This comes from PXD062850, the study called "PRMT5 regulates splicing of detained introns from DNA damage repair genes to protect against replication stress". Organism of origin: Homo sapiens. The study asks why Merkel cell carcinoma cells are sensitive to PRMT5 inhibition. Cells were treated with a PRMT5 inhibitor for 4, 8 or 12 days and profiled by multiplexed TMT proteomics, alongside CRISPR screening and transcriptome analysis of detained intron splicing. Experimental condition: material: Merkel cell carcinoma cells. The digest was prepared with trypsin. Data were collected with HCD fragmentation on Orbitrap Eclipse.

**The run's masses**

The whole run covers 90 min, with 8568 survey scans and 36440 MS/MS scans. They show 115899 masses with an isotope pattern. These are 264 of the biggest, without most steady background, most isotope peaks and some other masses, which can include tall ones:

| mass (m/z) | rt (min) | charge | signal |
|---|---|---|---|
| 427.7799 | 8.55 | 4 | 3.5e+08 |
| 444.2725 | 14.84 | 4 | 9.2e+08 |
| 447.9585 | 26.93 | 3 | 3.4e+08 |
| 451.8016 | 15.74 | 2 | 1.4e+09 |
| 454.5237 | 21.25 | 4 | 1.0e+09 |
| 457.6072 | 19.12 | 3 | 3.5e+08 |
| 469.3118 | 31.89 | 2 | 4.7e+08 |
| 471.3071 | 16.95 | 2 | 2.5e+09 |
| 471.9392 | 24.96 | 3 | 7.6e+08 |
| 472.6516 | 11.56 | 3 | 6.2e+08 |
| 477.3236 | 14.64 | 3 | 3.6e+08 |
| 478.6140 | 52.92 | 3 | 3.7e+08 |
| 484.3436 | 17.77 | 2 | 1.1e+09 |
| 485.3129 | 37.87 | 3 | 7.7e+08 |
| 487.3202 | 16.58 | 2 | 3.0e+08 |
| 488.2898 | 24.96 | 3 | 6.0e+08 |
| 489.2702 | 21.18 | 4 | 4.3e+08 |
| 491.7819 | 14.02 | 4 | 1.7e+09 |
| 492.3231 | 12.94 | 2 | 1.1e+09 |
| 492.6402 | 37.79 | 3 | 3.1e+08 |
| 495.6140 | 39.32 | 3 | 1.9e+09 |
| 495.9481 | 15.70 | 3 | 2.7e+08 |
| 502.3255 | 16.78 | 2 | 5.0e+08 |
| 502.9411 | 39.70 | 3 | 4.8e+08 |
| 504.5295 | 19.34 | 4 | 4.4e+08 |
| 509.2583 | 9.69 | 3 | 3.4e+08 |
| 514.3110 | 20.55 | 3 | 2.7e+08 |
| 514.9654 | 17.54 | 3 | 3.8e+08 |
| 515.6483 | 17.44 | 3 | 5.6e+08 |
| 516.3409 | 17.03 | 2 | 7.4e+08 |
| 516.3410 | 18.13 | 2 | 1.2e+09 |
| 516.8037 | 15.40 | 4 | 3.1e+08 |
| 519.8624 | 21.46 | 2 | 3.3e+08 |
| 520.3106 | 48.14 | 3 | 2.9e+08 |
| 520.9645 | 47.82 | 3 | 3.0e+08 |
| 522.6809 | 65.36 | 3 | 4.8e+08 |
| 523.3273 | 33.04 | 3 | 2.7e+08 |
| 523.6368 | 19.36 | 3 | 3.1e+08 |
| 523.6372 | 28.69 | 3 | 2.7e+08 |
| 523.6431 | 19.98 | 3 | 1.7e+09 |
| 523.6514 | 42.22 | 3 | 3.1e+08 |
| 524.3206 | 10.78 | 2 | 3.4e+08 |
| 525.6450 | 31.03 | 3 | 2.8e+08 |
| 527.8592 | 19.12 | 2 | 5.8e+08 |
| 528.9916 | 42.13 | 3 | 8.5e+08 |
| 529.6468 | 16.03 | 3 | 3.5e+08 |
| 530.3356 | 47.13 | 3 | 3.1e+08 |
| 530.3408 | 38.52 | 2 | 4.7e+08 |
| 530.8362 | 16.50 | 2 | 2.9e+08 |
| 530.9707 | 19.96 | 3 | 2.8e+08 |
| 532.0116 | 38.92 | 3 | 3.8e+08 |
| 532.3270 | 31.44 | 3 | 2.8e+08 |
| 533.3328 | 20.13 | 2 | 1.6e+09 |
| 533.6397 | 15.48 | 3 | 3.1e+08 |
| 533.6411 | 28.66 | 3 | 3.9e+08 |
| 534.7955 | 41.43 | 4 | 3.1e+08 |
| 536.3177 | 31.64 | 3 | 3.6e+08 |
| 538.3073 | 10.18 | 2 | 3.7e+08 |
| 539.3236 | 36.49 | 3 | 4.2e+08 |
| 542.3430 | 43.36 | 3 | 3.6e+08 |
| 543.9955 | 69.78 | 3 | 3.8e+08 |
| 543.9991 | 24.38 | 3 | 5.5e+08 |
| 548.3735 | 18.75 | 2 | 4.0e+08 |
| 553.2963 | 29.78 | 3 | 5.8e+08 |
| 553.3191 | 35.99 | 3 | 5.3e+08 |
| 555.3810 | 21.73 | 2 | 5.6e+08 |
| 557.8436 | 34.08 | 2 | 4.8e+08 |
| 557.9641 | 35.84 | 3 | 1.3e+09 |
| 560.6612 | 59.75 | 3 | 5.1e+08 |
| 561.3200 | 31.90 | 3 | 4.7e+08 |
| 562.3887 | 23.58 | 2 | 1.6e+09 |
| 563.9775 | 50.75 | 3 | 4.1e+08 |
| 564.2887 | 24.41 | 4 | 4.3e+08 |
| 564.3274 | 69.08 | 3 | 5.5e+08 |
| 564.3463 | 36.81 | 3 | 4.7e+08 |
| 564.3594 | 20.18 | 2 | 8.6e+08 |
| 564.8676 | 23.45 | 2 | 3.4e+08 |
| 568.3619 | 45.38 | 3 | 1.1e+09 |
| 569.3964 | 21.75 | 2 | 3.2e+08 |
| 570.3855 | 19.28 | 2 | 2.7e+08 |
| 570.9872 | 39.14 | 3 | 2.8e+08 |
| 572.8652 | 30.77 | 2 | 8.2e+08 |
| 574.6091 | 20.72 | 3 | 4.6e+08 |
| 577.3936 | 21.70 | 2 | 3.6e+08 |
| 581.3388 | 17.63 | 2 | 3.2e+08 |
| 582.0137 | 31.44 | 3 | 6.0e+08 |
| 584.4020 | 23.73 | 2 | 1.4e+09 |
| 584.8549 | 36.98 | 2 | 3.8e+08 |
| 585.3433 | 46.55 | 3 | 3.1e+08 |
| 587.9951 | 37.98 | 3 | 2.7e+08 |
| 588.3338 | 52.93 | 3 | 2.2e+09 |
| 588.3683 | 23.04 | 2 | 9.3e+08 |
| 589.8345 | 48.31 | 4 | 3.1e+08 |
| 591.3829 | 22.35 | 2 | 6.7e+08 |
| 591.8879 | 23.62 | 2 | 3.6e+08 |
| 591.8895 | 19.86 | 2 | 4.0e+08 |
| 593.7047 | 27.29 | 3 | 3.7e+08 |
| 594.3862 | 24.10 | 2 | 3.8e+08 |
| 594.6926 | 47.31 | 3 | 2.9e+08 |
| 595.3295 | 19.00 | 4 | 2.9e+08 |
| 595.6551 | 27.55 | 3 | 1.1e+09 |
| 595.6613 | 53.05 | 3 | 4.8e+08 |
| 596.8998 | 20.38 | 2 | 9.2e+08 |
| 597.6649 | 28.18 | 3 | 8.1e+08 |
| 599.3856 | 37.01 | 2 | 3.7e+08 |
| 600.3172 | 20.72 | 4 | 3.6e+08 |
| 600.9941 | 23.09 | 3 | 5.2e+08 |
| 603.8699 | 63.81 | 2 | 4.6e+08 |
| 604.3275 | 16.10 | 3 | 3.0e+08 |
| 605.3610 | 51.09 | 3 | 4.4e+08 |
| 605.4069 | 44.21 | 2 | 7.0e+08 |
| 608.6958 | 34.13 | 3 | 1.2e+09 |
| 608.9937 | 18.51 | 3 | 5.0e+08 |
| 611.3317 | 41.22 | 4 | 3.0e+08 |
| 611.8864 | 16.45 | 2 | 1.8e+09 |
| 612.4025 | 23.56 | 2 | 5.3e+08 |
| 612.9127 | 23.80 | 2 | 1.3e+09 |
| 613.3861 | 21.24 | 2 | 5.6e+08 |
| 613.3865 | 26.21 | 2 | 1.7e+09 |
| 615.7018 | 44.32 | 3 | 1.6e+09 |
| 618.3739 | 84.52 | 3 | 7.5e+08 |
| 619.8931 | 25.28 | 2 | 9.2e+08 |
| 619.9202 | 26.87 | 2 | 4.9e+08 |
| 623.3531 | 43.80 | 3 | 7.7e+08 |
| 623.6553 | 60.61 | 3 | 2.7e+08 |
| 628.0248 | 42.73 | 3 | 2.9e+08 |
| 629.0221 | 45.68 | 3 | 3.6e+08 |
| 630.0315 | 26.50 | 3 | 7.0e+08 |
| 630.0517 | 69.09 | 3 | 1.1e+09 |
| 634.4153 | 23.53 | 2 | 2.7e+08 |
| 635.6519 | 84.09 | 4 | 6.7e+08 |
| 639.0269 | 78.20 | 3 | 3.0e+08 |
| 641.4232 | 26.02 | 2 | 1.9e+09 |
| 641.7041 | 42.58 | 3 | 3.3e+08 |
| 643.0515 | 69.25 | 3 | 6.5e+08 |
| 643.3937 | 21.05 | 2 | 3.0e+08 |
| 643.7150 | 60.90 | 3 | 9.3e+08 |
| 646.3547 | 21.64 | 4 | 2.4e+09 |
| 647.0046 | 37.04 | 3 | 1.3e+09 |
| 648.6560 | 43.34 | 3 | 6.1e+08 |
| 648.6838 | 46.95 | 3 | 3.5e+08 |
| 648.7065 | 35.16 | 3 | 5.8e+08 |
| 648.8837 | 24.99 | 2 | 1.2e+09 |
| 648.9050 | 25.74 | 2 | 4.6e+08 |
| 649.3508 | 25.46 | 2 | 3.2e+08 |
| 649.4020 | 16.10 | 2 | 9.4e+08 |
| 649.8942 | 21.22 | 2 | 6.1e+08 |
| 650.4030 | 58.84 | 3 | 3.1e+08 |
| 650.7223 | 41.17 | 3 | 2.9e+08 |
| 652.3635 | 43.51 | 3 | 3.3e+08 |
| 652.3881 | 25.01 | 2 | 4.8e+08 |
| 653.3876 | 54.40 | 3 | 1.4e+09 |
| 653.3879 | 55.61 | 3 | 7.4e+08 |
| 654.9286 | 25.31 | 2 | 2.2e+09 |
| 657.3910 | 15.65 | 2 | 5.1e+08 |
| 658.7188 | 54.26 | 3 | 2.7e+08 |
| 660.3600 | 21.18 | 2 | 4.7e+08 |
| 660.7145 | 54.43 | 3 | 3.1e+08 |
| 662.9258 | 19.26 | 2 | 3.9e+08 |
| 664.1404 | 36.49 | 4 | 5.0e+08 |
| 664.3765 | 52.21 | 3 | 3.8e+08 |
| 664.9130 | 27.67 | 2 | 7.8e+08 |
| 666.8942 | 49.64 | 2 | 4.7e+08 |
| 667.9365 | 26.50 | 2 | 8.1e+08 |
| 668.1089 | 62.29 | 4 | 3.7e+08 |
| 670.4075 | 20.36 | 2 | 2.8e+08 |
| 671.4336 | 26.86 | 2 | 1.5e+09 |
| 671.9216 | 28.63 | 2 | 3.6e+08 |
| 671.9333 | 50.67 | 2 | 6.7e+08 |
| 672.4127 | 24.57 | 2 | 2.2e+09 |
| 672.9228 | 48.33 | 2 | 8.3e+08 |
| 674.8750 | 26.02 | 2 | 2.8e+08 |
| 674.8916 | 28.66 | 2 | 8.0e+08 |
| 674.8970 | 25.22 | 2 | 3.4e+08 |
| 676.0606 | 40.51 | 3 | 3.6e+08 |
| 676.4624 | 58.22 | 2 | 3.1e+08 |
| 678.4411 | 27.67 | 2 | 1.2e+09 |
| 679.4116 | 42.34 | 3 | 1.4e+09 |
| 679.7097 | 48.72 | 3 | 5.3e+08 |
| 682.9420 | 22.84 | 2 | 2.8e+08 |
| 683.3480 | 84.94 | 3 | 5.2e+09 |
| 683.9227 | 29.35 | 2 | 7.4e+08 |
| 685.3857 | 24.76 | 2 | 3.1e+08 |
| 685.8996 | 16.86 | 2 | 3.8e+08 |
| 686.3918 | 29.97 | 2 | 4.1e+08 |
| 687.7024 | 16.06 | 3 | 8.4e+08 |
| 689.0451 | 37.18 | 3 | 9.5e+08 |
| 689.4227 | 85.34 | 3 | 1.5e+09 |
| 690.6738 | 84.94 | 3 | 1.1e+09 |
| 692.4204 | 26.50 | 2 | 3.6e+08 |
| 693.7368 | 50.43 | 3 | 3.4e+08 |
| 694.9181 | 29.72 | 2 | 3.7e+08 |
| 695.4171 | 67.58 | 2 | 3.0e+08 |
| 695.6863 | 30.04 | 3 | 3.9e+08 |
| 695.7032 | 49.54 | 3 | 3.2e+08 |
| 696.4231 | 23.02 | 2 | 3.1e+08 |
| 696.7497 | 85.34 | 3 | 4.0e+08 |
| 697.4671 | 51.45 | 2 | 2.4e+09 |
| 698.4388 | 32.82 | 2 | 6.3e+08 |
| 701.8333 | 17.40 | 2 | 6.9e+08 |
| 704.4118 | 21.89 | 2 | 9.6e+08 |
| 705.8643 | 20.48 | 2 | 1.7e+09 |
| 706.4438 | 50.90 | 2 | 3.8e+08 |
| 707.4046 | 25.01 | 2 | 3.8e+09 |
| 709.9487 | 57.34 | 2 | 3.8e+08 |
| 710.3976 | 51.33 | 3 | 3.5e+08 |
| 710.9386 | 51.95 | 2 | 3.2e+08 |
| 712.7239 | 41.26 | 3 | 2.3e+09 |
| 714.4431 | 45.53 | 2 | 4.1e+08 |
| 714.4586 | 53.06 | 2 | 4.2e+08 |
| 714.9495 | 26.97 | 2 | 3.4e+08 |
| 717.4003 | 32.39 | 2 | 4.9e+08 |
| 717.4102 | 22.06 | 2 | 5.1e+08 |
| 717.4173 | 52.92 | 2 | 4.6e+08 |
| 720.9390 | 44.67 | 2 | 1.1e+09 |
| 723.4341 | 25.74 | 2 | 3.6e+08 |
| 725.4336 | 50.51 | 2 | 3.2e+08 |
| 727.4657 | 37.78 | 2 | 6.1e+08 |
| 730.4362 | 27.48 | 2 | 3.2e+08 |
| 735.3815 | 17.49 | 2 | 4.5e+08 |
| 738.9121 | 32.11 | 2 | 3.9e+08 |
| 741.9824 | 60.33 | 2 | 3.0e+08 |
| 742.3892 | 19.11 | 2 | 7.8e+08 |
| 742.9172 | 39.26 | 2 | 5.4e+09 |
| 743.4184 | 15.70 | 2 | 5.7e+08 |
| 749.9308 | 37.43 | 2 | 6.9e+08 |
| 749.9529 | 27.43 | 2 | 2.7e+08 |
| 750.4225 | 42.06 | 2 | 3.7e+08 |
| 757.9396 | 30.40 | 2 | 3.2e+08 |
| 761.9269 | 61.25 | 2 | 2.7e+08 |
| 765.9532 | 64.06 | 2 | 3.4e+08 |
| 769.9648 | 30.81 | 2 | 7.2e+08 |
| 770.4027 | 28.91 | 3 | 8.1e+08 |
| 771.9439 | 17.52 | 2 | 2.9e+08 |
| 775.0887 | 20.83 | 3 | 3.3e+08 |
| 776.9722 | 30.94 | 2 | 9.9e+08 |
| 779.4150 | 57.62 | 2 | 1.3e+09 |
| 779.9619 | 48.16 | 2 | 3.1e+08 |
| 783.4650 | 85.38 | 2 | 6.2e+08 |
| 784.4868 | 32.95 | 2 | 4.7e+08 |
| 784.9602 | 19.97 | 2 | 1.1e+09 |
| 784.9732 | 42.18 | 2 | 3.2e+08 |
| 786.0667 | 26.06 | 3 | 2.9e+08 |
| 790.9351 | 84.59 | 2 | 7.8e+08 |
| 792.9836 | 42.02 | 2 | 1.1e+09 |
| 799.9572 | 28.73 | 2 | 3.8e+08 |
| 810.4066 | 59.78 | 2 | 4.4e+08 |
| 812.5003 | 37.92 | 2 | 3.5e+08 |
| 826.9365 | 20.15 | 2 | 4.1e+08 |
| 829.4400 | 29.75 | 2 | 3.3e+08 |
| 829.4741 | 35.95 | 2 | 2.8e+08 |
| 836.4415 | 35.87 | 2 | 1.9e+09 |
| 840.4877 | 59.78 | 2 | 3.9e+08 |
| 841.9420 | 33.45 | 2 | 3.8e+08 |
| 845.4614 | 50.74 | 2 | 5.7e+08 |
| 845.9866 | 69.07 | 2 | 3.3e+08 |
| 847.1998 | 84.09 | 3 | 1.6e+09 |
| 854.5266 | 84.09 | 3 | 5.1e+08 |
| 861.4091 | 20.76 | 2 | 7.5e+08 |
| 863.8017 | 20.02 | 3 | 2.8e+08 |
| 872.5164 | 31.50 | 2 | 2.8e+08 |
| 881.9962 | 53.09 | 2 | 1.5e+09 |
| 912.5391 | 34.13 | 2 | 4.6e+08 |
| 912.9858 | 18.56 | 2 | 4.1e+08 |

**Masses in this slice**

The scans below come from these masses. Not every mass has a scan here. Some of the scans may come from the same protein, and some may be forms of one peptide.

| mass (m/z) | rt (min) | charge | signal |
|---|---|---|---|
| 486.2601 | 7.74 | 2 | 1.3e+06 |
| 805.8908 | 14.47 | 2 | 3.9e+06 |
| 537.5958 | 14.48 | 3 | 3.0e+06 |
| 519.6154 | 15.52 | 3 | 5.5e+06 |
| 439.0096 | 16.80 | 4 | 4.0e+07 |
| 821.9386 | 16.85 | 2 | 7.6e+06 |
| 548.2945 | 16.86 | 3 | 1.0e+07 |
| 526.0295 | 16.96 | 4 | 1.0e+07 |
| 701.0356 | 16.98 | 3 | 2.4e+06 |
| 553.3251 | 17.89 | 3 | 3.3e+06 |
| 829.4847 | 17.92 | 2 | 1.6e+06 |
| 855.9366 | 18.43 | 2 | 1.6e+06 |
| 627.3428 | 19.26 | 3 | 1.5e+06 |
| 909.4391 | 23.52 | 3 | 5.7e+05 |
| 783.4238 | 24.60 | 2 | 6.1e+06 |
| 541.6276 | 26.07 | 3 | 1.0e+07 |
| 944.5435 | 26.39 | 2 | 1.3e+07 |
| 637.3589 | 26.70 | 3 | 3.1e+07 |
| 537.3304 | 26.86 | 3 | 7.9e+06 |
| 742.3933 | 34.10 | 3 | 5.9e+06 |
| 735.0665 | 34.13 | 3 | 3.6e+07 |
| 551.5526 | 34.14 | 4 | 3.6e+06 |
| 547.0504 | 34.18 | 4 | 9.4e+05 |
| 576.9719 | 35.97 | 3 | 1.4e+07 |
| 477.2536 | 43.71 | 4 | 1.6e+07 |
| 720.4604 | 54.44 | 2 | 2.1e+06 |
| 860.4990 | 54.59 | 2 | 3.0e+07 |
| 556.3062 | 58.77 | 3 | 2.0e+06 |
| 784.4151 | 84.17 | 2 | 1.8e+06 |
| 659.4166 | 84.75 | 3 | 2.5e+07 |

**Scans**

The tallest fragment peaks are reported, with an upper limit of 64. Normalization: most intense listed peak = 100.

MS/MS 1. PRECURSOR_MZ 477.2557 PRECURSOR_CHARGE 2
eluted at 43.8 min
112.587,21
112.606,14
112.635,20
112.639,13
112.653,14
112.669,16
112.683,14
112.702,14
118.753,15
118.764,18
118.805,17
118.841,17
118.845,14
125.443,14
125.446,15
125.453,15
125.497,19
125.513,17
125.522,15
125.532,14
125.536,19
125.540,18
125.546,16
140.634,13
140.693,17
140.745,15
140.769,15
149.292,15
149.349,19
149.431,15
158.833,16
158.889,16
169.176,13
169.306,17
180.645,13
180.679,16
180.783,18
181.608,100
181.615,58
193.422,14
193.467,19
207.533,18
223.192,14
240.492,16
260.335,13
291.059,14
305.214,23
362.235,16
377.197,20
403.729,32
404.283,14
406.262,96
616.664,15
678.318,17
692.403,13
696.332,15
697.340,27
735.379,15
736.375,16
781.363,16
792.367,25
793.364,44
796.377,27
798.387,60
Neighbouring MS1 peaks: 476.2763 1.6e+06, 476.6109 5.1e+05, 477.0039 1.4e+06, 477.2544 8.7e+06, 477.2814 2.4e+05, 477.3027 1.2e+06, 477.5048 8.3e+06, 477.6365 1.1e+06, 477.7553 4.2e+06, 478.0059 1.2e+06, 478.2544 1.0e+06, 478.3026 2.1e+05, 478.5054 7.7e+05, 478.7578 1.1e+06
Best match: unidentified

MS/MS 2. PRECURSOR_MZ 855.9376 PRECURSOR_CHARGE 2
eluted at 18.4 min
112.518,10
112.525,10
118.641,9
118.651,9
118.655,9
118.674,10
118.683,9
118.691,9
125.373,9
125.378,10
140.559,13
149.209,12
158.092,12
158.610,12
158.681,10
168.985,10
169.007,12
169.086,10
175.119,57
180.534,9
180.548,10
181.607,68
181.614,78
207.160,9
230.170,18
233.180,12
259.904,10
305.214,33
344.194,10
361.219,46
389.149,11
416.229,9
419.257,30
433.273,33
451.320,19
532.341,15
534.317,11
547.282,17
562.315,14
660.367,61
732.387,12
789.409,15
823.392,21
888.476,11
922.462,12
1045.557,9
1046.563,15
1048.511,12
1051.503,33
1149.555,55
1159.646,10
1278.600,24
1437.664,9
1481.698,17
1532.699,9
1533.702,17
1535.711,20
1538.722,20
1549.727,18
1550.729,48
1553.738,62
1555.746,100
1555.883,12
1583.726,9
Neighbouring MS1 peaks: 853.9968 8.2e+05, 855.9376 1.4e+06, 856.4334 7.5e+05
Best match: (+304.21)-QETC(+57.02)VEIGESVR
Confidence: very high
Fragment assignments:
660.37	y6
175.12	y1
1149.56	y10
361.22	y3
433.27	b1
1051.50	b6
305.21	tag ion
1278.60	y11
823.39	b4
547.28	y5
789.41	y7
562.32	b2
922.46	b5
1048.51	y9
158.09	y1-NH3
534.32	a2
888.48	y8
389.15	int(C(+57.02)VE)
344.19	y3-NH3

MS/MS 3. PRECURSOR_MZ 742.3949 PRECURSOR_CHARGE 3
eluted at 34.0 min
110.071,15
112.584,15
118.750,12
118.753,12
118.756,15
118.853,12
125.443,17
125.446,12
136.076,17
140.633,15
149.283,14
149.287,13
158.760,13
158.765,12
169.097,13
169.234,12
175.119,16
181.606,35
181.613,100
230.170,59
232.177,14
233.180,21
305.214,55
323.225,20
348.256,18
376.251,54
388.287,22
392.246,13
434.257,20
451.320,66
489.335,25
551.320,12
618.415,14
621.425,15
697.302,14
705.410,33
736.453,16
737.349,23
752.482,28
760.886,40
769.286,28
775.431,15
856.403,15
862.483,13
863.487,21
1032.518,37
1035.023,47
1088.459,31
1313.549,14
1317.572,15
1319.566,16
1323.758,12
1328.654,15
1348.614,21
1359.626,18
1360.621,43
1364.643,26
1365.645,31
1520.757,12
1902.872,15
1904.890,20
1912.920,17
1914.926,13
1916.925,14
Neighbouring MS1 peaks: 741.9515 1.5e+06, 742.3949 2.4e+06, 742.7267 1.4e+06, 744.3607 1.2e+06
Best match: (+304.21)-AITDGQAGFGNDTLSK(+304.21) plus a sodium ion in place of a proton (+21.982 Da), site not determined
Confidence: very low
Fragment assignments:
451.32	y1
305.21	tag ion
376.25	b1
760.89	y12 2+
705.41	b4
752.48	y4
489.34	b2
348.26	a1
1520.76	y12

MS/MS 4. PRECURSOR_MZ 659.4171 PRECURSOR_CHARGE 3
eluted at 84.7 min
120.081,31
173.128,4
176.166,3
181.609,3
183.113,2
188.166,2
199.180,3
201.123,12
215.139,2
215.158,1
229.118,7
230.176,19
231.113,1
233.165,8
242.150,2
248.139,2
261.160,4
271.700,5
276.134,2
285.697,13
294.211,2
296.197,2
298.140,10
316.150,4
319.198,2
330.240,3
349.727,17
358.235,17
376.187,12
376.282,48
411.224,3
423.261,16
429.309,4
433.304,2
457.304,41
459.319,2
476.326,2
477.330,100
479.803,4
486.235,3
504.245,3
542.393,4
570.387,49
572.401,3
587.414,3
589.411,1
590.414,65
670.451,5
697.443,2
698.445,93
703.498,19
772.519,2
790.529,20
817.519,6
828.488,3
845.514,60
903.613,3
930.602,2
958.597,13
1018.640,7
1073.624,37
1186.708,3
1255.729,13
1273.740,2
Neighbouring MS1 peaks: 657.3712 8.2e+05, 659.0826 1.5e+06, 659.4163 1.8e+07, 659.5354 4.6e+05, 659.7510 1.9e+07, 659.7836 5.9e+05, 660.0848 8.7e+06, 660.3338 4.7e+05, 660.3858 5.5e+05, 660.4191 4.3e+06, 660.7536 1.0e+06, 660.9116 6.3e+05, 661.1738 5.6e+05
Best match: none found

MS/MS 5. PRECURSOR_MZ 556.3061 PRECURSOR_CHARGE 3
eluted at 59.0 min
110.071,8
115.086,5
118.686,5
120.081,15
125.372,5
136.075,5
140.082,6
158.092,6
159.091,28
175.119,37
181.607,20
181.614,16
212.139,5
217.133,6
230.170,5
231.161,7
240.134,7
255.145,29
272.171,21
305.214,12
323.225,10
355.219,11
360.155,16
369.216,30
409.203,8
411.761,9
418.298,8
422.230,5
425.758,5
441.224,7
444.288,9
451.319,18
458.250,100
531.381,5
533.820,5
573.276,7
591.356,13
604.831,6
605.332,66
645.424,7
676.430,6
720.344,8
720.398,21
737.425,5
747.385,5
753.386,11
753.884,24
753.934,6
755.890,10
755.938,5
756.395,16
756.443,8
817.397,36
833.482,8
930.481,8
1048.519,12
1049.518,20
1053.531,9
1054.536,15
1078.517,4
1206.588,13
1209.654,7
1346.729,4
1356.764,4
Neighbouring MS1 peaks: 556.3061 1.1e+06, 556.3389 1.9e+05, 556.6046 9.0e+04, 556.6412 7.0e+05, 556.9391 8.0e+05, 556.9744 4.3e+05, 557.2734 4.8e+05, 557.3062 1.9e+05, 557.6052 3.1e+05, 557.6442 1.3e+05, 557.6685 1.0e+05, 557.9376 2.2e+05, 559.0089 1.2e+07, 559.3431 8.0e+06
Best match: (+304.21)-RFELPFDWPR
Confidence: very high
Fragment assignments:
458.25	y3
605.33	b7 2+
175.12	y1
817.40	y6
369.22	b3 2+
255.15	y2-NH3
159.09	immonium W
720.40	b3-NH3
272.17	y2
360.16	int(PFD)
120.08	immonium F
1206.59	y9
591.36	b2-NH3
305.21	tag ion
833.48	b4-NH3
720.34	y5
930.48	y7
409.20	y6 2+
441.22	y3-NH3
231.16	b1 2+
1209.65	b7
573.28	y4
158.09	y1-NH3
425.76	b4 2+
737.43	b3

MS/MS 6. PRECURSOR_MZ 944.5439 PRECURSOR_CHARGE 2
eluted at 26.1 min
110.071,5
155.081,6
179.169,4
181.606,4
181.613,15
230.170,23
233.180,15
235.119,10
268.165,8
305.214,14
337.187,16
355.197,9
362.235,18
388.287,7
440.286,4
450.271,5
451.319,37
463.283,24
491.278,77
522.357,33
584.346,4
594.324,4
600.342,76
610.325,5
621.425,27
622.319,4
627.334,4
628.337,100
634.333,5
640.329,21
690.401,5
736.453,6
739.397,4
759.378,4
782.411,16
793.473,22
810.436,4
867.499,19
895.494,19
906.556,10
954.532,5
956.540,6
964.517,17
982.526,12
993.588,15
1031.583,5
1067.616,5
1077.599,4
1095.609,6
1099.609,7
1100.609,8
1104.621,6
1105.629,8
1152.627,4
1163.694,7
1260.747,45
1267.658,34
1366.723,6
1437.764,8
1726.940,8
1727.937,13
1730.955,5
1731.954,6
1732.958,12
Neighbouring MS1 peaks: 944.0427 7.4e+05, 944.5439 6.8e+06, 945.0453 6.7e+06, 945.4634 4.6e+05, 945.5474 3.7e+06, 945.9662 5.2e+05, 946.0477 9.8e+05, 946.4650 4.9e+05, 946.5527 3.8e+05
Best match: (+304.21)-GEHPGLSIGDVAK(+304.21)
Confidence: very high
Fragment assignments:
628.34	b3
491.28	b2
600.34	a3
1260.75	y10
451.32	y1
1267.66	b10
522.36	y2
621.43	y3
463.28	a2
793.47	y5
895.49	b6
867.50	a6
362.24	b1
964.52	b7-H2O
782.41	b5
993.59	y7
305.21	tag ion
982.53	b7
906.56	y6
235.12	int(HP)
355.20	int(PGLS)
268.17	int(PGL)
1437.76	b12
1163.69	y9
736.45	y4
1095.61	b8
155.08	int(PG)
1366.72	b11
634.33	b10 2+
1067.62	a8
110.07	immonium H
954.53	a7
690.40	y11-H2O 2+
610.33	b3-H2O
1152.63	b9
1077.60	b8-H2O

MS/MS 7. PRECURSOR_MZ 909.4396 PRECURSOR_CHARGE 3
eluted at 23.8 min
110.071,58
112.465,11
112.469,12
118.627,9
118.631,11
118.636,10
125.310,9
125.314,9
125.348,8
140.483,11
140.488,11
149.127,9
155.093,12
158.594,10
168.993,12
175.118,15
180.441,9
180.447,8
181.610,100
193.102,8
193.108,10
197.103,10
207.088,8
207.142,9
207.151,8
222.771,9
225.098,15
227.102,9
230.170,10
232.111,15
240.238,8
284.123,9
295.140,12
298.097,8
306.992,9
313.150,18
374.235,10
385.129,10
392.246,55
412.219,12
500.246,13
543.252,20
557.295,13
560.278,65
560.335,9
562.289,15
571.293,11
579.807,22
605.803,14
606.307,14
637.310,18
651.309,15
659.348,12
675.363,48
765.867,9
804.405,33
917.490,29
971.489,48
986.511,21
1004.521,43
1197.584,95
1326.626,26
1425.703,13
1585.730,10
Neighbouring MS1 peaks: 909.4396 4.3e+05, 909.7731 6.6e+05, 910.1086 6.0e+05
Best match: (+304.21)-SPADELSHC(+57.02)VEPEPSQVPGGSSR
Confidence: very high
Fragment assignments:
1197.58	y12
560.28	y6
110.07	immonium H
392.25	b1
675.36	b4
971.49	y10
1004.52	b7
804.41	b5
917.49	b6
1326.63	y13
986.51	b7-H2O
543.25	y6-NH3
313.15	int(PSQ)
175.12	y1
225.10	int(SH)
562.29	b8-H2O 2+
651.31	b9 2+
1425.70	y14
659.35	y7
295.14	int(PSQ-H2O)
412.22	int(PSQV)
571.29	b8 2+
197.10	int(SH-CO)
1585.73	y15
385.13	int(SHC(+57.02))
284.12	int(PAD)
227.10	int(EP)
560.34	b3
298.10	int(HC(+57.02))
207.09	int(SH-H2O)

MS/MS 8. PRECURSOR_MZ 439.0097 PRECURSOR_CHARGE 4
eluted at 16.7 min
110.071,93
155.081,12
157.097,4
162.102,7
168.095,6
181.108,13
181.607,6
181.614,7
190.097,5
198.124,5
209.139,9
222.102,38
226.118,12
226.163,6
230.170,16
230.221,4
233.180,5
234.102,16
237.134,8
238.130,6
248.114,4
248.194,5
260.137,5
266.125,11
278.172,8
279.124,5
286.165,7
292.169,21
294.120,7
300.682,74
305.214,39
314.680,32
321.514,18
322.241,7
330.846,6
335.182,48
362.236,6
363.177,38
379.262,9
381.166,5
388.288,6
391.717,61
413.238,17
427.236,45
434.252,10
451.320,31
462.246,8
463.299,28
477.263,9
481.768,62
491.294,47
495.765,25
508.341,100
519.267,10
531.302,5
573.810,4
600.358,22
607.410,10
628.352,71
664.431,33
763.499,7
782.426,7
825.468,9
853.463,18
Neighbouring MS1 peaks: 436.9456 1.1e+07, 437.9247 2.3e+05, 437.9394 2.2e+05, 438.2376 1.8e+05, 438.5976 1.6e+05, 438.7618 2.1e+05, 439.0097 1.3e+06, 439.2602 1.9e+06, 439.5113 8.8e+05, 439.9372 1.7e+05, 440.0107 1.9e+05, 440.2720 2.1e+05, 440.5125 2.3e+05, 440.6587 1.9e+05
Best match: (+304.21)-WHPGAHVGVGK(+304.21)
Confidence: very high
Fragment assignments:
508.34	y2
110.07	immonium H
628.35	b2
391.72	b4 2+
491.29	b1
427.24	b5 2+
305.21	tag ion
363.18	int(HPGA)
664.43	y4
314.68	b2 2+
451.32	y1
463.30	a1
495.77	b6 2+
600.36	a2
853.46	b5
226.12	int(PGA)
155.08	int(PG)
266.13	int(GAH)
519.27	int(PGAHVG)
607.41	y3
825.47	a5
209.14	int(HV-CO)
462.25	int(PGAHV)
237.13	int(HV)
782.43	b4
763.50	y5
330.85	b6 3+
226.16	y1 2+
573.81	b8 2+
157.10	int(VG)

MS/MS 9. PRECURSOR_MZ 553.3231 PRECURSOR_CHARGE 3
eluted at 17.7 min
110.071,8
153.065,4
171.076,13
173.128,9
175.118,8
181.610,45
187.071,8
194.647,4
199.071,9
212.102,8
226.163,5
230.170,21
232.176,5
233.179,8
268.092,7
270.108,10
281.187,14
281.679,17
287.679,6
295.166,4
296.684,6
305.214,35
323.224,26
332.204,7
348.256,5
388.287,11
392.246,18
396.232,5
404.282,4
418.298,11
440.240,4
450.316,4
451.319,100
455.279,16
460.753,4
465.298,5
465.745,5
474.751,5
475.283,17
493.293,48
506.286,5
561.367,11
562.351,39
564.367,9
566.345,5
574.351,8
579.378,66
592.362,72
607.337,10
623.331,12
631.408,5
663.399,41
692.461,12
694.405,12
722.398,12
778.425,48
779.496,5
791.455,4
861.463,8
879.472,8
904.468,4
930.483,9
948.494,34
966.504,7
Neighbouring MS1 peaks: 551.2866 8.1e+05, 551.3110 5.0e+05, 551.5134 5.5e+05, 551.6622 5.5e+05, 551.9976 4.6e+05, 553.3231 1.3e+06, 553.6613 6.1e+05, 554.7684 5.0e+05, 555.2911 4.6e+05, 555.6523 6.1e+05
Best match: (+304.21)-STVADTSIQK(+304.21)
Confidence: very high
Fragment assignments:
451.32	y1
592.36	b3
579.38	y2
778.43	b5
493.29	b2
663.40	b4
562.35	y2-NH3
305.21	tag ion
948.49	b7-H2O
392.25	b1
475.28	b2-H2O
281.68	y2-NH3 2+
692.46	y3
561.37	y2-H2O
564.37	a3
879.47	b6
187.07	int(AD)
574.35	b3-H2O
861.46	b6-H2O
966.50	b7
465.30	a2
226.16	y1 2+
779.50	y4

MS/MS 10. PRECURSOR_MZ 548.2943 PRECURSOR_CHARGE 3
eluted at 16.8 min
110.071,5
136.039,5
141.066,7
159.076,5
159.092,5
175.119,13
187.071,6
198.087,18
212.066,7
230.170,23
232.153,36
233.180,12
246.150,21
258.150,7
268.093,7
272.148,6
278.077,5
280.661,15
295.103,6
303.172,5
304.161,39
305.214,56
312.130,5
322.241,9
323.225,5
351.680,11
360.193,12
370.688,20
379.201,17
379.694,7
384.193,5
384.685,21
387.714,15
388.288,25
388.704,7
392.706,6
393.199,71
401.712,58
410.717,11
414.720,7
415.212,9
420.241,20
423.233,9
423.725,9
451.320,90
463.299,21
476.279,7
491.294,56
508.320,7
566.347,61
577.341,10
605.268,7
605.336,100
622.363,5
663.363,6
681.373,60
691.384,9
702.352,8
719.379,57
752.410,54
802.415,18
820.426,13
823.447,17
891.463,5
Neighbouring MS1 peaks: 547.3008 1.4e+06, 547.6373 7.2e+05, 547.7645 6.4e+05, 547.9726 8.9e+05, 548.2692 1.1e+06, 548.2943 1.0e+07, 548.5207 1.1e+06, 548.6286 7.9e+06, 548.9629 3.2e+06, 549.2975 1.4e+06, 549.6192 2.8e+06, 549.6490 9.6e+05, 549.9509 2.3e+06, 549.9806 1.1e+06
Best match: (+304.21)-WNNTAADDK(+304.21)
Confidence: very high
Fragment assignments:
605.34	b2
451.32	y1
566.35	y2
681.37	y3
719.38	b3
491.29	b1
305.21	tag ion
752.41	y4
463.30	a1
802.42	b4-H2O
823.45	y5
820.43	b4
577.34	a2
691.38	a3
702.35	b3-NH3
663.36	y3-H2O
187.07	int(AD)
159.08	int(AD-CO)
891.46	b5
159.09	immonium W

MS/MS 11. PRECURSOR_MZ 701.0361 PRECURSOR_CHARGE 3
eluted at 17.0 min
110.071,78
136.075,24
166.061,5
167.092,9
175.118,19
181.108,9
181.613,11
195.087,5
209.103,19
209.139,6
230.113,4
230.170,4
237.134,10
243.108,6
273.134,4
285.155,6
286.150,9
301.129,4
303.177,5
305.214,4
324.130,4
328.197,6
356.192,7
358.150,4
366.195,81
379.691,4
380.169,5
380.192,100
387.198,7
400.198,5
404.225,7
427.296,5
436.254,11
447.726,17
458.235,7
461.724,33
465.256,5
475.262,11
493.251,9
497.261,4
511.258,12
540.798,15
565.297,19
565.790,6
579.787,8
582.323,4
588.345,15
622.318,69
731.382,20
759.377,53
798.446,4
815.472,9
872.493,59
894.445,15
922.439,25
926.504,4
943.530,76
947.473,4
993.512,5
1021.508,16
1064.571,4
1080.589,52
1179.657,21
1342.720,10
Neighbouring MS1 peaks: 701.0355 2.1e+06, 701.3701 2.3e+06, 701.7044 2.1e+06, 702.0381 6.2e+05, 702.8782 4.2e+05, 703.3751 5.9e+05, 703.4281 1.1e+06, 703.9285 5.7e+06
Best match: (+304.21)-MEGHYVHAGNIIATQR
Confidence: very high
Fragment assignments:
380.19	b4 2+
110.07	immonium H
943.53	y9
622.32	b3
872.49	y8
759.38	b4
1080.59	y10
461.72	b5 2+
922.44	b5
136.08	immonium Y
1179.66	y11
731.38	y13-H2O 2+
175.12	y1
209.10	int(HA)
565.30	b2
1021.51	b6
540.80	y10 2+
588.35	y5
894.45	a5
511.26	b6 2+
475.26	y4
436.25	b1
1342.72	y12
237.13	int(VH)
286.15	y2-NH3
181.11	int(HA-CO)
815.47	y7
167.09	int(GH-CO)
579.79	b7 2+
356.19	int(AGNI)
387.20	y3-NH3
404.23	y3
458.24	y4-NH3
243.11	int(AGN)
285.16	int(GNI)
209.14	int(VH-CO)
303.18	y2
380.17	int(HAGN)
400.20	int(HYV)
993.51	a6
195.09	int(GH)
798.45	y7-NH3
273.13	int(HY-CO)
305.21	tag ion
230.11	int(TQ)
358.15	int(GHY)
324.13	int(EGH)
301.13	int(HY)
926.50	y9-NH3

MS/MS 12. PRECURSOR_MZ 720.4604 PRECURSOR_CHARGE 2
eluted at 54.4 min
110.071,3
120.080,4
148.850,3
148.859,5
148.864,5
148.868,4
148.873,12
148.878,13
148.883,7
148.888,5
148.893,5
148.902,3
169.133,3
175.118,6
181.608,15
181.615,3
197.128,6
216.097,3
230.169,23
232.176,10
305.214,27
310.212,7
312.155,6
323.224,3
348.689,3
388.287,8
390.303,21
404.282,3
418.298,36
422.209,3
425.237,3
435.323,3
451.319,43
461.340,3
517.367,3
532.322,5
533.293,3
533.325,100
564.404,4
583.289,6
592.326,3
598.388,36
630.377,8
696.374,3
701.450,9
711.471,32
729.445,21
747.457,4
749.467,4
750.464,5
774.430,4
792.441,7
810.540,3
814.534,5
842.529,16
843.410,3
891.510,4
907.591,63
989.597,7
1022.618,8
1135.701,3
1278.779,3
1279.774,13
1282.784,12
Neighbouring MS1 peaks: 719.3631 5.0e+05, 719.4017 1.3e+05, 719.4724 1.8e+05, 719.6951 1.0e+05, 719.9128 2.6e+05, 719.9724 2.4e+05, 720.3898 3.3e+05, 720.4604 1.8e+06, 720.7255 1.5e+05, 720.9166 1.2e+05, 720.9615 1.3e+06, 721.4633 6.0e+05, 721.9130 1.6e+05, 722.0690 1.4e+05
Best match: (+304.21)-LDPVLFK(+304.21)
Confidence: very high
Fragment assignments:
533.33	b2
907.59	y5
451.32	y1
598.39	y2
418.30	b1
711.47	y3
305.21	tag ion
729.45	b4
390.30	a1
842.53	b5
701.45	a4
1022.62	y6
630.38	b3
989.60	b6
310.21	int(PVL)
197.13	int(PV)
312.16	int(DPV)
814.53	a5
120.08	immonium F
425.24	int(DPVL)
169.13	int(PV-CO)
810.54	y4

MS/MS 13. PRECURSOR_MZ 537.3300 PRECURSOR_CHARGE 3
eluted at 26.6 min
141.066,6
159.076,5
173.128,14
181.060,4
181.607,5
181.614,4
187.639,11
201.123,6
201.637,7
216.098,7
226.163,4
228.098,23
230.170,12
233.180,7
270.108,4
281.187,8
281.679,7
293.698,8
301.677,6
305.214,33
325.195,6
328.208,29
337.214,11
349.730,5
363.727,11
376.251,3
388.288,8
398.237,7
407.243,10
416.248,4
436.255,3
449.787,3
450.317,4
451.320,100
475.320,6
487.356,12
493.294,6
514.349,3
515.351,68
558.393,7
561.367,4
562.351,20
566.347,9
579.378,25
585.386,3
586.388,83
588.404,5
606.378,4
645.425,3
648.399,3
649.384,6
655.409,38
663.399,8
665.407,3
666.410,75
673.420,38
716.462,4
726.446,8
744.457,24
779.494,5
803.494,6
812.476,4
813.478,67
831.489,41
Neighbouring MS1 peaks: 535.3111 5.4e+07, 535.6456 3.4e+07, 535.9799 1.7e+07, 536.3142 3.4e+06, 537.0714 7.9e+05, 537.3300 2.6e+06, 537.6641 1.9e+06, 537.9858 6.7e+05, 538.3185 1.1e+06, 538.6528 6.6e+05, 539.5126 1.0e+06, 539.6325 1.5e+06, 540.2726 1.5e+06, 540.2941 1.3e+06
Best match: (+304.21)-PLASASISQK(+304.21)
Confidence: very high
Fragment assignments:
451.32	y1
586.39	b3
666.41	y3
515.35	b2
813.48	b6-H2O
831.49	b6
655.41	b4-H2O
673.42	b4
305.21	tag ion
579.38	y2
744.46	b5
562.35	y2-NH3
173.13	int(SI-CO)
487.36	a2
726.45	b5-H2O
281.68	y2-NH3 2+
216.10	int(SQ)
558.39	a3
141.07	int(AS-H2O)
803.49	a6
325.20	y3-NH3 2+
201.12	int(SI)
649.38	y3-NH3
159.08	int(AS)
779.49	y4
561.37	y2-H2O
716.46	a5
226.16	y1 2+
648.40	y3-H2O
645.43	a4

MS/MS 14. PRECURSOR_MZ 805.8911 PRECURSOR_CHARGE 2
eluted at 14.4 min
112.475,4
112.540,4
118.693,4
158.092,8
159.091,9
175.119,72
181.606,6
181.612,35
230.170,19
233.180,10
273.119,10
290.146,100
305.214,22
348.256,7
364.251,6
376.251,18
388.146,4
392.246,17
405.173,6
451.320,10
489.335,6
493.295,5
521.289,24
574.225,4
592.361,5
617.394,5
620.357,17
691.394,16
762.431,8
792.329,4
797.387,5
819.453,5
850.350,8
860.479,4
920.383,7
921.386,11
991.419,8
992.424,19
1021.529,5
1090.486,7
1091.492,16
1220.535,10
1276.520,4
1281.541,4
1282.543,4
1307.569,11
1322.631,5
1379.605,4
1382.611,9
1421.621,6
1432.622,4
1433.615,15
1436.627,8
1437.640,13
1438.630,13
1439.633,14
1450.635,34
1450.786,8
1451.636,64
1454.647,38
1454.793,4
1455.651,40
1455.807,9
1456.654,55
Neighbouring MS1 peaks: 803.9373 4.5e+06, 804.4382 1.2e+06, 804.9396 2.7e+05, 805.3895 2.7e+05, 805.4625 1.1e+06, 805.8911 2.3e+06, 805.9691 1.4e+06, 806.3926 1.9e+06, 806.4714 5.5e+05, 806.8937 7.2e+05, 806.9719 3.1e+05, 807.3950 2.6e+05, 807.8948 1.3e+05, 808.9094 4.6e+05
Best match: (+304.21)-SEVAAGGGSWDDR
Confidence: very high
Fragment assignments:
290.15	y2
175.12	y1
521.29	b2
305.21	tag ion
392.25	b1
620.36	b3
691.39	b4
273.12	y2-NH3
159.09	immonium W
762.43	b5
991.42	y10
158.09	y1-NH3
920.38	y9
1090.49	y11
405.17	y3
364.25	a1
493.30	a2
592.36	a3
819.45	b6
574.23	y4-NH3
792.33	y7
388.15	y3-NH3

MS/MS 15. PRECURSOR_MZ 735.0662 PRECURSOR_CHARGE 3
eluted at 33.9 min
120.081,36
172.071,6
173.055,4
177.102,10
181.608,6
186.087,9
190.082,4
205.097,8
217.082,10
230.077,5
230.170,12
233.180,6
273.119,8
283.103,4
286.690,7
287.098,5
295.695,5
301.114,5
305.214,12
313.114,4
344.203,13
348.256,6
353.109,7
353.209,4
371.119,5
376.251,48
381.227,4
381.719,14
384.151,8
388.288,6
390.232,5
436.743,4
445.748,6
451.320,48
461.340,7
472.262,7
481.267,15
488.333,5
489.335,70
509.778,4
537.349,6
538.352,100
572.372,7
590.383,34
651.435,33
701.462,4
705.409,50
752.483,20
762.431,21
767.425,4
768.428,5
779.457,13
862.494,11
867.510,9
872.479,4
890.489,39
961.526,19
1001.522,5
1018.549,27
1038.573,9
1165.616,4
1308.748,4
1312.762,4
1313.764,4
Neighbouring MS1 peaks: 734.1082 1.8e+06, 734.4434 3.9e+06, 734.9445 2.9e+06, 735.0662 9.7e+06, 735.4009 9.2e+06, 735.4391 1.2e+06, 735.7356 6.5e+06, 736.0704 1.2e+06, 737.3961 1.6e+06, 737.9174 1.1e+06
Best match: (+304.21)-AITDGQAGFGNDTLSK(+304.21)
Confidence: very high
Fragment assignments:
538.35	y2
489.34	b2
705.41	b4
376.25	b1
451.32	y1
890.49	b6
120.08	immonium F
590.38	b3
651.44	y3
1018.55	b8
762.43	b5
752.48	y4
961.53	b7
305.21	tag ion
862.49	a6
177.10	int(GF-CO)
217.08	int(TD)
186.09	int(GQ)
867.51	y5
1038.57	y7
205.10	int(GF)
461.34	a2
572.37	b3-H2O
348.26	a1
172.07	int(GN)
287.10	int(GND)
301.11	int(DGQ)
230.08	int(ND)
1001.52	b8-NH3
1165.62	b9
872.48	b6-H2O
173.06	int(DG)

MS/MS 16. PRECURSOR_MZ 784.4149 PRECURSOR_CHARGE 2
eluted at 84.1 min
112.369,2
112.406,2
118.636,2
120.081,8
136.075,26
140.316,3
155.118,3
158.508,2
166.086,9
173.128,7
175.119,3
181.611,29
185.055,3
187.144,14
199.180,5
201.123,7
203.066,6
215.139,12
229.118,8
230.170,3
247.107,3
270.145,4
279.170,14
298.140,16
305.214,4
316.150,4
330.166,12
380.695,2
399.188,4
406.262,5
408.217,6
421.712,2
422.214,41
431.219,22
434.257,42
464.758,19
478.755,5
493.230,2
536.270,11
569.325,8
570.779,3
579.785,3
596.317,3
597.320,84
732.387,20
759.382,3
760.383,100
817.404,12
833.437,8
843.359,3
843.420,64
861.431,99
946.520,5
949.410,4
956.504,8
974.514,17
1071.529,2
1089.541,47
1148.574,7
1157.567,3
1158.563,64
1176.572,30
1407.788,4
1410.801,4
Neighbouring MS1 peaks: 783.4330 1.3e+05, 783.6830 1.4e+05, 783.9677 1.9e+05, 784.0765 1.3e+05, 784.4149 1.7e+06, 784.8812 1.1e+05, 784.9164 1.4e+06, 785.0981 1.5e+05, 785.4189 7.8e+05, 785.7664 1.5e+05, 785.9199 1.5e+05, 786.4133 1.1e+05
Best match: (+304.21)-EYYTLDSILF
Confidence: very high
Fragment assignments:
760.38	b3
861.43	b4
597.32	b2
843.42	b4-H2O
1158.56	b7-H2O
1089.54	b6
434.26	b1
1176.57	b7
136.08	immonium Y
732.39	a3
974.51	b5
298.14	int(LDS-H2O)
279.17	y2
187.14	int(TL-CO)
330.17	int(TLD)
215.14	int(TL)
166.09	y1
956.50	b5-H2O
229.12	int(LD)
569.33	a2
120.08	immonium F
833.44	a4
173.13	int(SI-CO)
1148.57	a7
201.12	int(SI)
203.07	int(DS)
406.26	a1
946.52	a5
305.21	tag ion
316.15	int(LDS)
185.06	int(DS-H2O)
1071.53	b6-H2O
493.23	int(YTLD)

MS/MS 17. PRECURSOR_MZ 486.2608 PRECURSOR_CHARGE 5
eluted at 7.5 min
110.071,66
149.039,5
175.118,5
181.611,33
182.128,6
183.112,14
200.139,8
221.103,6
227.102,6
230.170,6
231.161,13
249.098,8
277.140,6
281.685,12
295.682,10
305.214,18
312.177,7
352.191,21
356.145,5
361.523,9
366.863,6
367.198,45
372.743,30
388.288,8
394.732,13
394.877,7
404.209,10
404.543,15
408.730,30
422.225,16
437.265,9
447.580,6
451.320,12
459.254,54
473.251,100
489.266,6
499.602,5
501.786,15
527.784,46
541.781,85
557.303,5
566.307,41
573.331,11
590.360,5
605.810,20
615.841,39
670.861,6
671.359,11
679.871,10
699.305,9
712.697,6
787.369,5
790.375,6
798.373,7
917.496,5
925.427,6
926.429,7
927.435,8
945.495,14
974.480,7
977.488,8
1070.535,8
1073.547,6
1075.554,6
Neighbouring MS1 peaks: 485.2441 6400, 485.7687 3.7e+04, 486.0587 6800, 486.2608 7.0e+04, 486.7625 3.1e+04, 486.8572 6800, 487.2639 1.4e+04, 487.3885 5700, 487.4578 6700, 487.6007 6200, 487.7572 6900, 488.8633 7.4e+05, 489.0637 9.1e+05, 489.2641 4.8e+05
Best match: no reliable match

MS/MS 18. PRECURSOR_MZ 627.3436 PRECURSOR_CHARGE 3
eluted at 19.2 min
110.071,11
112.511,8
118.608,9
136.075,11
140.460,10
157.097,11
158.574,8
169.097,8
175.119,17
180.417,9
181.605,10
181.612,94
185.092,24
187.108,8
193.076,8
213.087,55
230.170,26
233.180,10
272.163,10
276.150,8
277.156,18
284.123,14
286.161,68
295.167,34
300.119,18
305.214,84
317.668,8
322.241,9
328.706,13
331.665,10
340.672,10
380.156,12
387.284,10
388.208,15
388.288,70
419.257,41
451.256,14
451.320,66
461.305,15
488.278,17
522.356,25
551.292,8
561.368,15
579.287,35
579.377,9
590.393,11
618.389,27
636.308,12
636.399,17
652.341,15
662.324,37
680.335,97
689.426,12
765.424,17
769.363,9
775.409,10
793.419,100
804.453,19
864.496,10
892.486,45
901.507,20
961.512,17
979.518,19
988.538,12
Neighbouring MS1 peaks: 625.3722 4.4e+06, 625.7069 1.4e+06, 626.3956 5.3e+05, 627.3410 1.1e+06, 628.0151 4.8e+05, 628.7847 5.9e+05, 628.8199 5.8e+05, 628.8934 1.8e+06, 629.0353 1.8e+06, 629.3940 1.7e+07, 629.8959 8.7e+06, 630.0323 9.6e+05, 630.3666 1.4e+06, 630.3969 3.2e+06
Best match: (+304.21)-NC(+57.02)TIVSPD(-18.01)AGGAK(+304.21)
Confidence: moderate
Fragment assignments:
793.42	b4
680.34	b3
305.21	tag ion
451.32	y1
892.49	b5
419.26	b1
662.32	b3-H2O
579.29	b2
618.39	y4-H2O
522.36	y2
185.09	int(SP)
901.51	y7
804.45	y6
979.52	b6
765.42	a4
636.40	y4
961.51	b6-H2O
561.37	y3-H2O
652.34	a3
451.26	y7 2+
380.16	int(PD(-18.01)AGG)
988.54	y8
157.10	int(SP-CO)
775.41	b4-H2O
864.50	a5
579.38	y3
187.11	int(VS)
551.29	a2
169.10	int(VS-H2O)

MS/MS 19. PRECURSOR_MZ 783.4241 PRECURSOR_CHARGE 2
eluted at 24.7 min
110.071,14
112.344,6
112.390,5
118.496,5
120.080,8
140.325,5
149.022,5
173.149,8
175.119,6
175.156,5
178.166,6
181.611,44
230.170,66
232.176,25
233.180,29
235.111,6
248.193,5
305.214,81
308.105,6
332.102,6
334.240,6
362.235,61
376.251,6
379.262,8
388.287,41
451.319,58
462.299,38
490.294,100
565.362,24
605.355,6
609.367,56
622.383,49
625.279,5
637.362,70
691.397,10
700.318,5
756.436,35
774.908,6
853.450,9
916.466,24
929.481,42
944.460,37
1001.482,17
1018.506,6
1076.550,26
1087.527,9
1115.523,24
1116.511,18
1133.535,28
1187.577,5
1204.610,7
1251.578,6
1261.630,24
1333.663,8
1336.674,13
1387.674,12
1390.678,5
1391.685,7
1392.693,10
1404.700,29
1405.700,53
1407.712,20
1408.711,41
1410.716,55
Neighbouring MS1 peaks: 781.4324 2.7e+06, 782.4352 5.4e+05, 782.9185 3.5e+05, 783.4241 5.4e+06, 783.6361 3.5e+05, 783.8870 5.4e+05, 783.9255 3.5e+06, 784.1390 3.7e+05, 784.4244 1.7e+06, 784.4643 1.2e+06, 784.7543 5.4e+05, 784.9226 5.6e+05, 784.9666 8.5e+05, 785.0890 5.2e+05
Best match: (+304.21)-GQFFC(+57.02)GNK(+304.21)
Confidence: very high
Fragment assignments:
490.29	b2
305.21	tag ion
637.36	b3
362.24	b1
451.32	y1
609.37	a3
622.38	y3
929.48	y5
462.30	a2
944.46	b5
1076.55	y6
1115.52	b7
916.47	a5
565.36	y2
1001.48	b6
1087.53	a7
120.08	immonium F
1204.61	y7
774.91	parent-NH3 2+
334.24	a1
332.10	int(C(+57.02)GN)
605.36	y3-NH3
308.11	int(FC(+57.02))
1187.58	y7-NH3

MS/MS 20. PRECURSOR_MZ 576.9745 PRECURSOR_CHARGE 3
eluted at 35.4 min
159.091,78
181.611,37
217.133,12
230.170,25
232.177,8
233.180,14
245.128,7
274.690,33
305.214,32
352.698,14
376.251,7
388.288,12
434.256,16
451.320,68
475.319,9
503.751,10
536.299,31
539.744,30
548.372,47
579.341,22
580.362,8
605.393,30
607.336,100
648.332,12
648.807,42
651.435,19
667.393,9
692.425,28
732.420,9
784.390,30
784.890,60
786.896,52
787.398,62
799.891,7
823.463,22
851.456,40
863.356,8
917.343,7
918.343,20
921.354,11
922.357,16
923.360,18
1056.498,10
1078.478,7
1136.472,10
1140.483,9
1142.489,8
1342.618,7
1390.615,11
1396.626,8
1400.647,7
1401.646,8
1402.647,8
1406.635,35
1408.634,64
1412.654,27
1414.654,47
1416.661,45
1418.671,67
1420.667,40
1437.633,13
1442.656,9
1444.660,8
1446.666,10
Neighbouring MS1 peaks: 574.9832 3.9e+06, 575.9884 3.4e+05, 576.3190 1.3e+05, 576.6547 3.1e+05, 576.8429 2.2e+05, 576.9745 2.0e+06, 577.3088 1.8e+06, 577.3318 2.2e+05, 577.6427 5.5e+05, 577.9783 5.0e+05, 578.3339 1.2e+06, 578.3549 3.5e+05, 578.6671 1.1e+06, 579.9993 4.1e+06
Best match: unassigned

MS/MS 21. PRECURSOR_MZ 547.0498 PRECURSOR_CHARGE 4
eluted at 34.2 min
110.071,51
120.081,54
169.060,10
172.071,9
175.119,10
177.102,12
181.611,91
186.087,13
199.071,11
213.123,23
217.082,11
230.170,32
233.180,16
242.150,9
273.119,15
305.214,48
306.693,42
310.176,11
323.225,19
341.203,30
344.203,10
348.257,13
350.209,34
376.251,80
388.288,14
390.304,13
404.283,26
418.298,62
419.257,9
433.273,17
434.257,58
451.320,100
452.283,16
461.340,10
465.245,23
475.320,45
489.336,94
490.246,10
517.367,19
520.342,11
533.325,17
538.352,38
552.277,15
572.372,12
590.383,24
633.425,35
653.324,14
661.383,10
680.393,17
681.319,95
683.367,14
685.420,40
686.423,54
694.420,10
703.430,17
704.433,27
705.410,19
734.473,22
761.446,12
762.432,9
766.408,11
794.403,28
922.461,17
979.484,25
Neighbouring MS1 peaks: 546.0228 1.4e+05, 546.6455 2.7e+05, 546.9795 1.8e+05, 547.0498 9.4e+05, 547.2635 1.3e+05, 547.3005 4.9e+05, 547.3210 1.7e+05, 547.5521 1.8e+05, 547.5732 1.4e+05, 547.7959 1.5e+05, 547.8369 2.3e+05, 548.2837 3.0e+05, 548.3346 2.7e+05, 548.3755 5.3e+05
Best match: unknown

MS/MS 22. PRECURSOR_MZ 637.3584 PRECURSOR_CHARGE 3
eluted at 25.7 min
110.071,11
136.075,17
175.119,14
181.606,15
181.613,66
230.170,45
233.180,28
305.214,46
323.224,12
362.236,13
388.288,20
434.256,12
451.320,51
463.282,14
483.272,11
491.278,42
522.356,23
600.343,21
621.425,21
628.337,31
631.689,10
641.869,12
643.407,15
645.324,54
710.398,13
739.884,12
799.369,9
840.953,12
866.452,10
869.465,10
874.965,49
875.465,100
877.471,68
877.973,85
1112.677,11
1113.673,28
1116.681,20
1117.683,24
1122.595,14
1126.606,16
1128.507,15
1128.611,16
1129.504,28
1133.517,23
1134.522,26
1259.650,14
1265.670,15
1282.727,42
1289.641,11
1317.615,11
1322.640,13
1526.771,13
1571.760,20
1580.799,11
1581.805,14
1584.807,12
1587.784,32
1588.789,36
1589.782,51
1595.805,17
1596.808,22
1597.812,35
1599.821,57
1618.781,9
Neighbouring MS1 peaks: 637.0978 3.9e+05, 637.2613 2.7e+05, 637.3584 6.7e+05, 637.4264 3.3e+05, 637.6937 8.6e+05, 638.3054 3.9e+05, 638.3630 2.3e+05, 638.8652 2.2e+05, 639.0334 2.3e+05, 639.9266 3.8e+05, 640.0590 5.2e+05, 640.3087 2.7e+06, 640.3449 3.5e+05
Relative to scan 6, the neutral mass is about 21.98 Da heavier. Shared peaks include scan 6's b1, b2, b3, y1, y2 and y3. Shifted by that mass, divided by the ion's charge: scan 6's b10 to 1289.64, b10 2+ to 645.32, y10 to 1282.73.
Best match: (+304.21)-GEHPGLSIGDVAK(+304.21) with a sodium ion in place of a proton (+21.982 Da) (unlocalised)
Confidence: high
Fragment assignments:
645.32	b10 2+
451.32	y1
305.21	tag ion
491.28	b2
1282.73	y10
628.34	b3
522.36	y2
621.43	y3
600.34	a3
463.28	a2
710.40	y11 2+
362.24	b1
641.87	y10 2+
1289.64	b10
110.07	immonium H
631.69	parent-NH3 3+

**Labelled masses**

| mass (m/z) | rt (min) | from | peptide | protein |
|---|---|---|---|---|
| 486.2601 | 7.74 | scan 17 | unknown | - |
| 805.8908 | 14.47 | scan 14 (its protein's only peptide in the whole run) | (+304.21)-SEVAAGGGSWDDR | MAP1S (rests on one peptide) |
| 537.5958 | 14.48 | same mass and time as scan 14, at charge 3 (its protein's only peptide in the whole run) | (+304.21)-SEVAAGGGSWDDR | MAP1S (rests on one peptide) |
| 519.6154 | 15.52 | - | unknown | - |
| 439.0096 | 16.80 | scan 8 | (+304.21)-WHPGAHVGVGK(+304.21) | MRPL27 |
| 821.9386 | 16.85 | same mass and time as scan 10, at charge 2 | (+304.21)-WNNTAADDK(+304.21) | HMGB1 (or a close relative) |
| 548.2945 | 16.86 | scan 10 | (+304.21)-WNNTAADDK(+304.21) | HMGB1 (or a close relative) |
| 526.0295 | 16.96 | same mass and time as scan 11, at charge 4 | (+304.21)-MEGHYVHAGNIIATQR | MRPL27 |
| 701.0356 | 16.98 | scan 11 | (+304.21)-MEGHYVHAGNIIATQR | MRPL27 |
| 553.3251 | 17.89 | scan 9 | (+304.21)-STVADTSIQK(+304.21) | SYTL2 |
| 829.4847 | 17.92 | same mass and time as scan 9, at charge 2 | (+304.21)-STVADTSIQK(+304.21) | SYTL2 |
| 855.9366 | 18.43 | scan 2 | (+304.21)-QETC(+57.02)VEIGESVR | PRPS1 |
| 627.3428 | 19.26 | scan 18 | (+304.21)-NC(+57.02)TIVSPD(-18.01)AGGAK(+304.21) (uncertain) | PRPS1, if the peptide is right |
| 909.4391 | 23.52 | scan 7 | (+304.21)-SPADELSHC(+57.02)VEPEPSQVPGGSSR | SYTL2 |
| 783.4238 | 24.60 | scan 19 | (+304.21)-GQFFC(+57.02)GNK(+304.21) | FRA10AC1 |
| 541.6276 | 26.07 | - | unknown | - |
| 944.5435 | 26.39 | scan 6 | (+304.21)-GEHPGLSIGDVAK(+304.21) | HMGB1 (or a close relative) |
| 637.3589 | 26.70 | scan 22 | (+304.21)-GEHPGLSIGDVAK(+304.21), carrying a sodium ion in place of a proton (+21.982 Da) at an undetermined site | HMGB1 (or a close relative) |
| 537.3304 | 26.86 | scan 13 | (+304.21)-PLASASISQK(+304.21) | PTPN23 |
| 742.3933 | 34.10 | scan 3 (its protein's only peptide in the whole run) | (+304.21)-AITDGQAGFGNDTLSK(+304.21), carrying a sodium ion in place of a proton (+21.982 Da) at an undetermined site (only a guess) | YTHDF3, if the peptide is right (rests on one peptide) |
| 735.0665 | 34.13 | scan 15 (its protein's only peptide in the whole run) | (+304.21)-AITDGQAGFGNDTLSK(+304.21) | YTHDF3 (rests on one peptide) |
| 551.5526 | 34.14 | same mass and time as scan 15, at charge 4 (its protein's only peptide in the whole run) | (+304.21)-AITDGQAGFGNDTLSK(+304.21) | YTHDF3 (rests on one peptide) |
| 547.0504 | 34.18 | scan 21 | unknown | - |
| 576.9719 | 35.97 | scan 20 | unknown | - |
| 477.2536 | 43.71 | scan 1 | unknown | - |
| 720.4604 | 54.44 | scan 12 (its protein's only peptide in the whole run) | (+304.21)-LDPVLFK(+304.21) | EXT1 (or a close relative) (rests on one peptide) |
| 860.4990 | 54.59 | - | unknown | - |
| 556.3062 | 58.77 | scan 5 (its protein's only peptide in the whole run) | (+304.21)-RFELPFDWPR | KMT2D (rests on one peptide) |
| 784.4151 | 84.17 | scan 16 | (+304.21)-EYYTLDSILF | CDC73 |
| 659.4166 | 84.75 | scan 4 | unknown | - |

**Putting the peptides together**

- Scans 6, 10 and 22: 2 peptides of High mobility group protein B1 (HMGB1, P09429). These scans cover residues 115-127 and 133-141 of its 215 residues. Each could also come from a close relative.
- Scans 7 and 9: 2 peptides of Synaptotagmin-like protein 2 (SYTL2, Q9HCH5). These scans cover residues 204-213 and 460-482 of its 934 residues.
- Scans 8 and 11: 2 peptides of Large ribosomal subunit protein bL27m (MRPL27, Q9P0M9). These scans cover residues 56-71 and 75-85 of its 148 residues.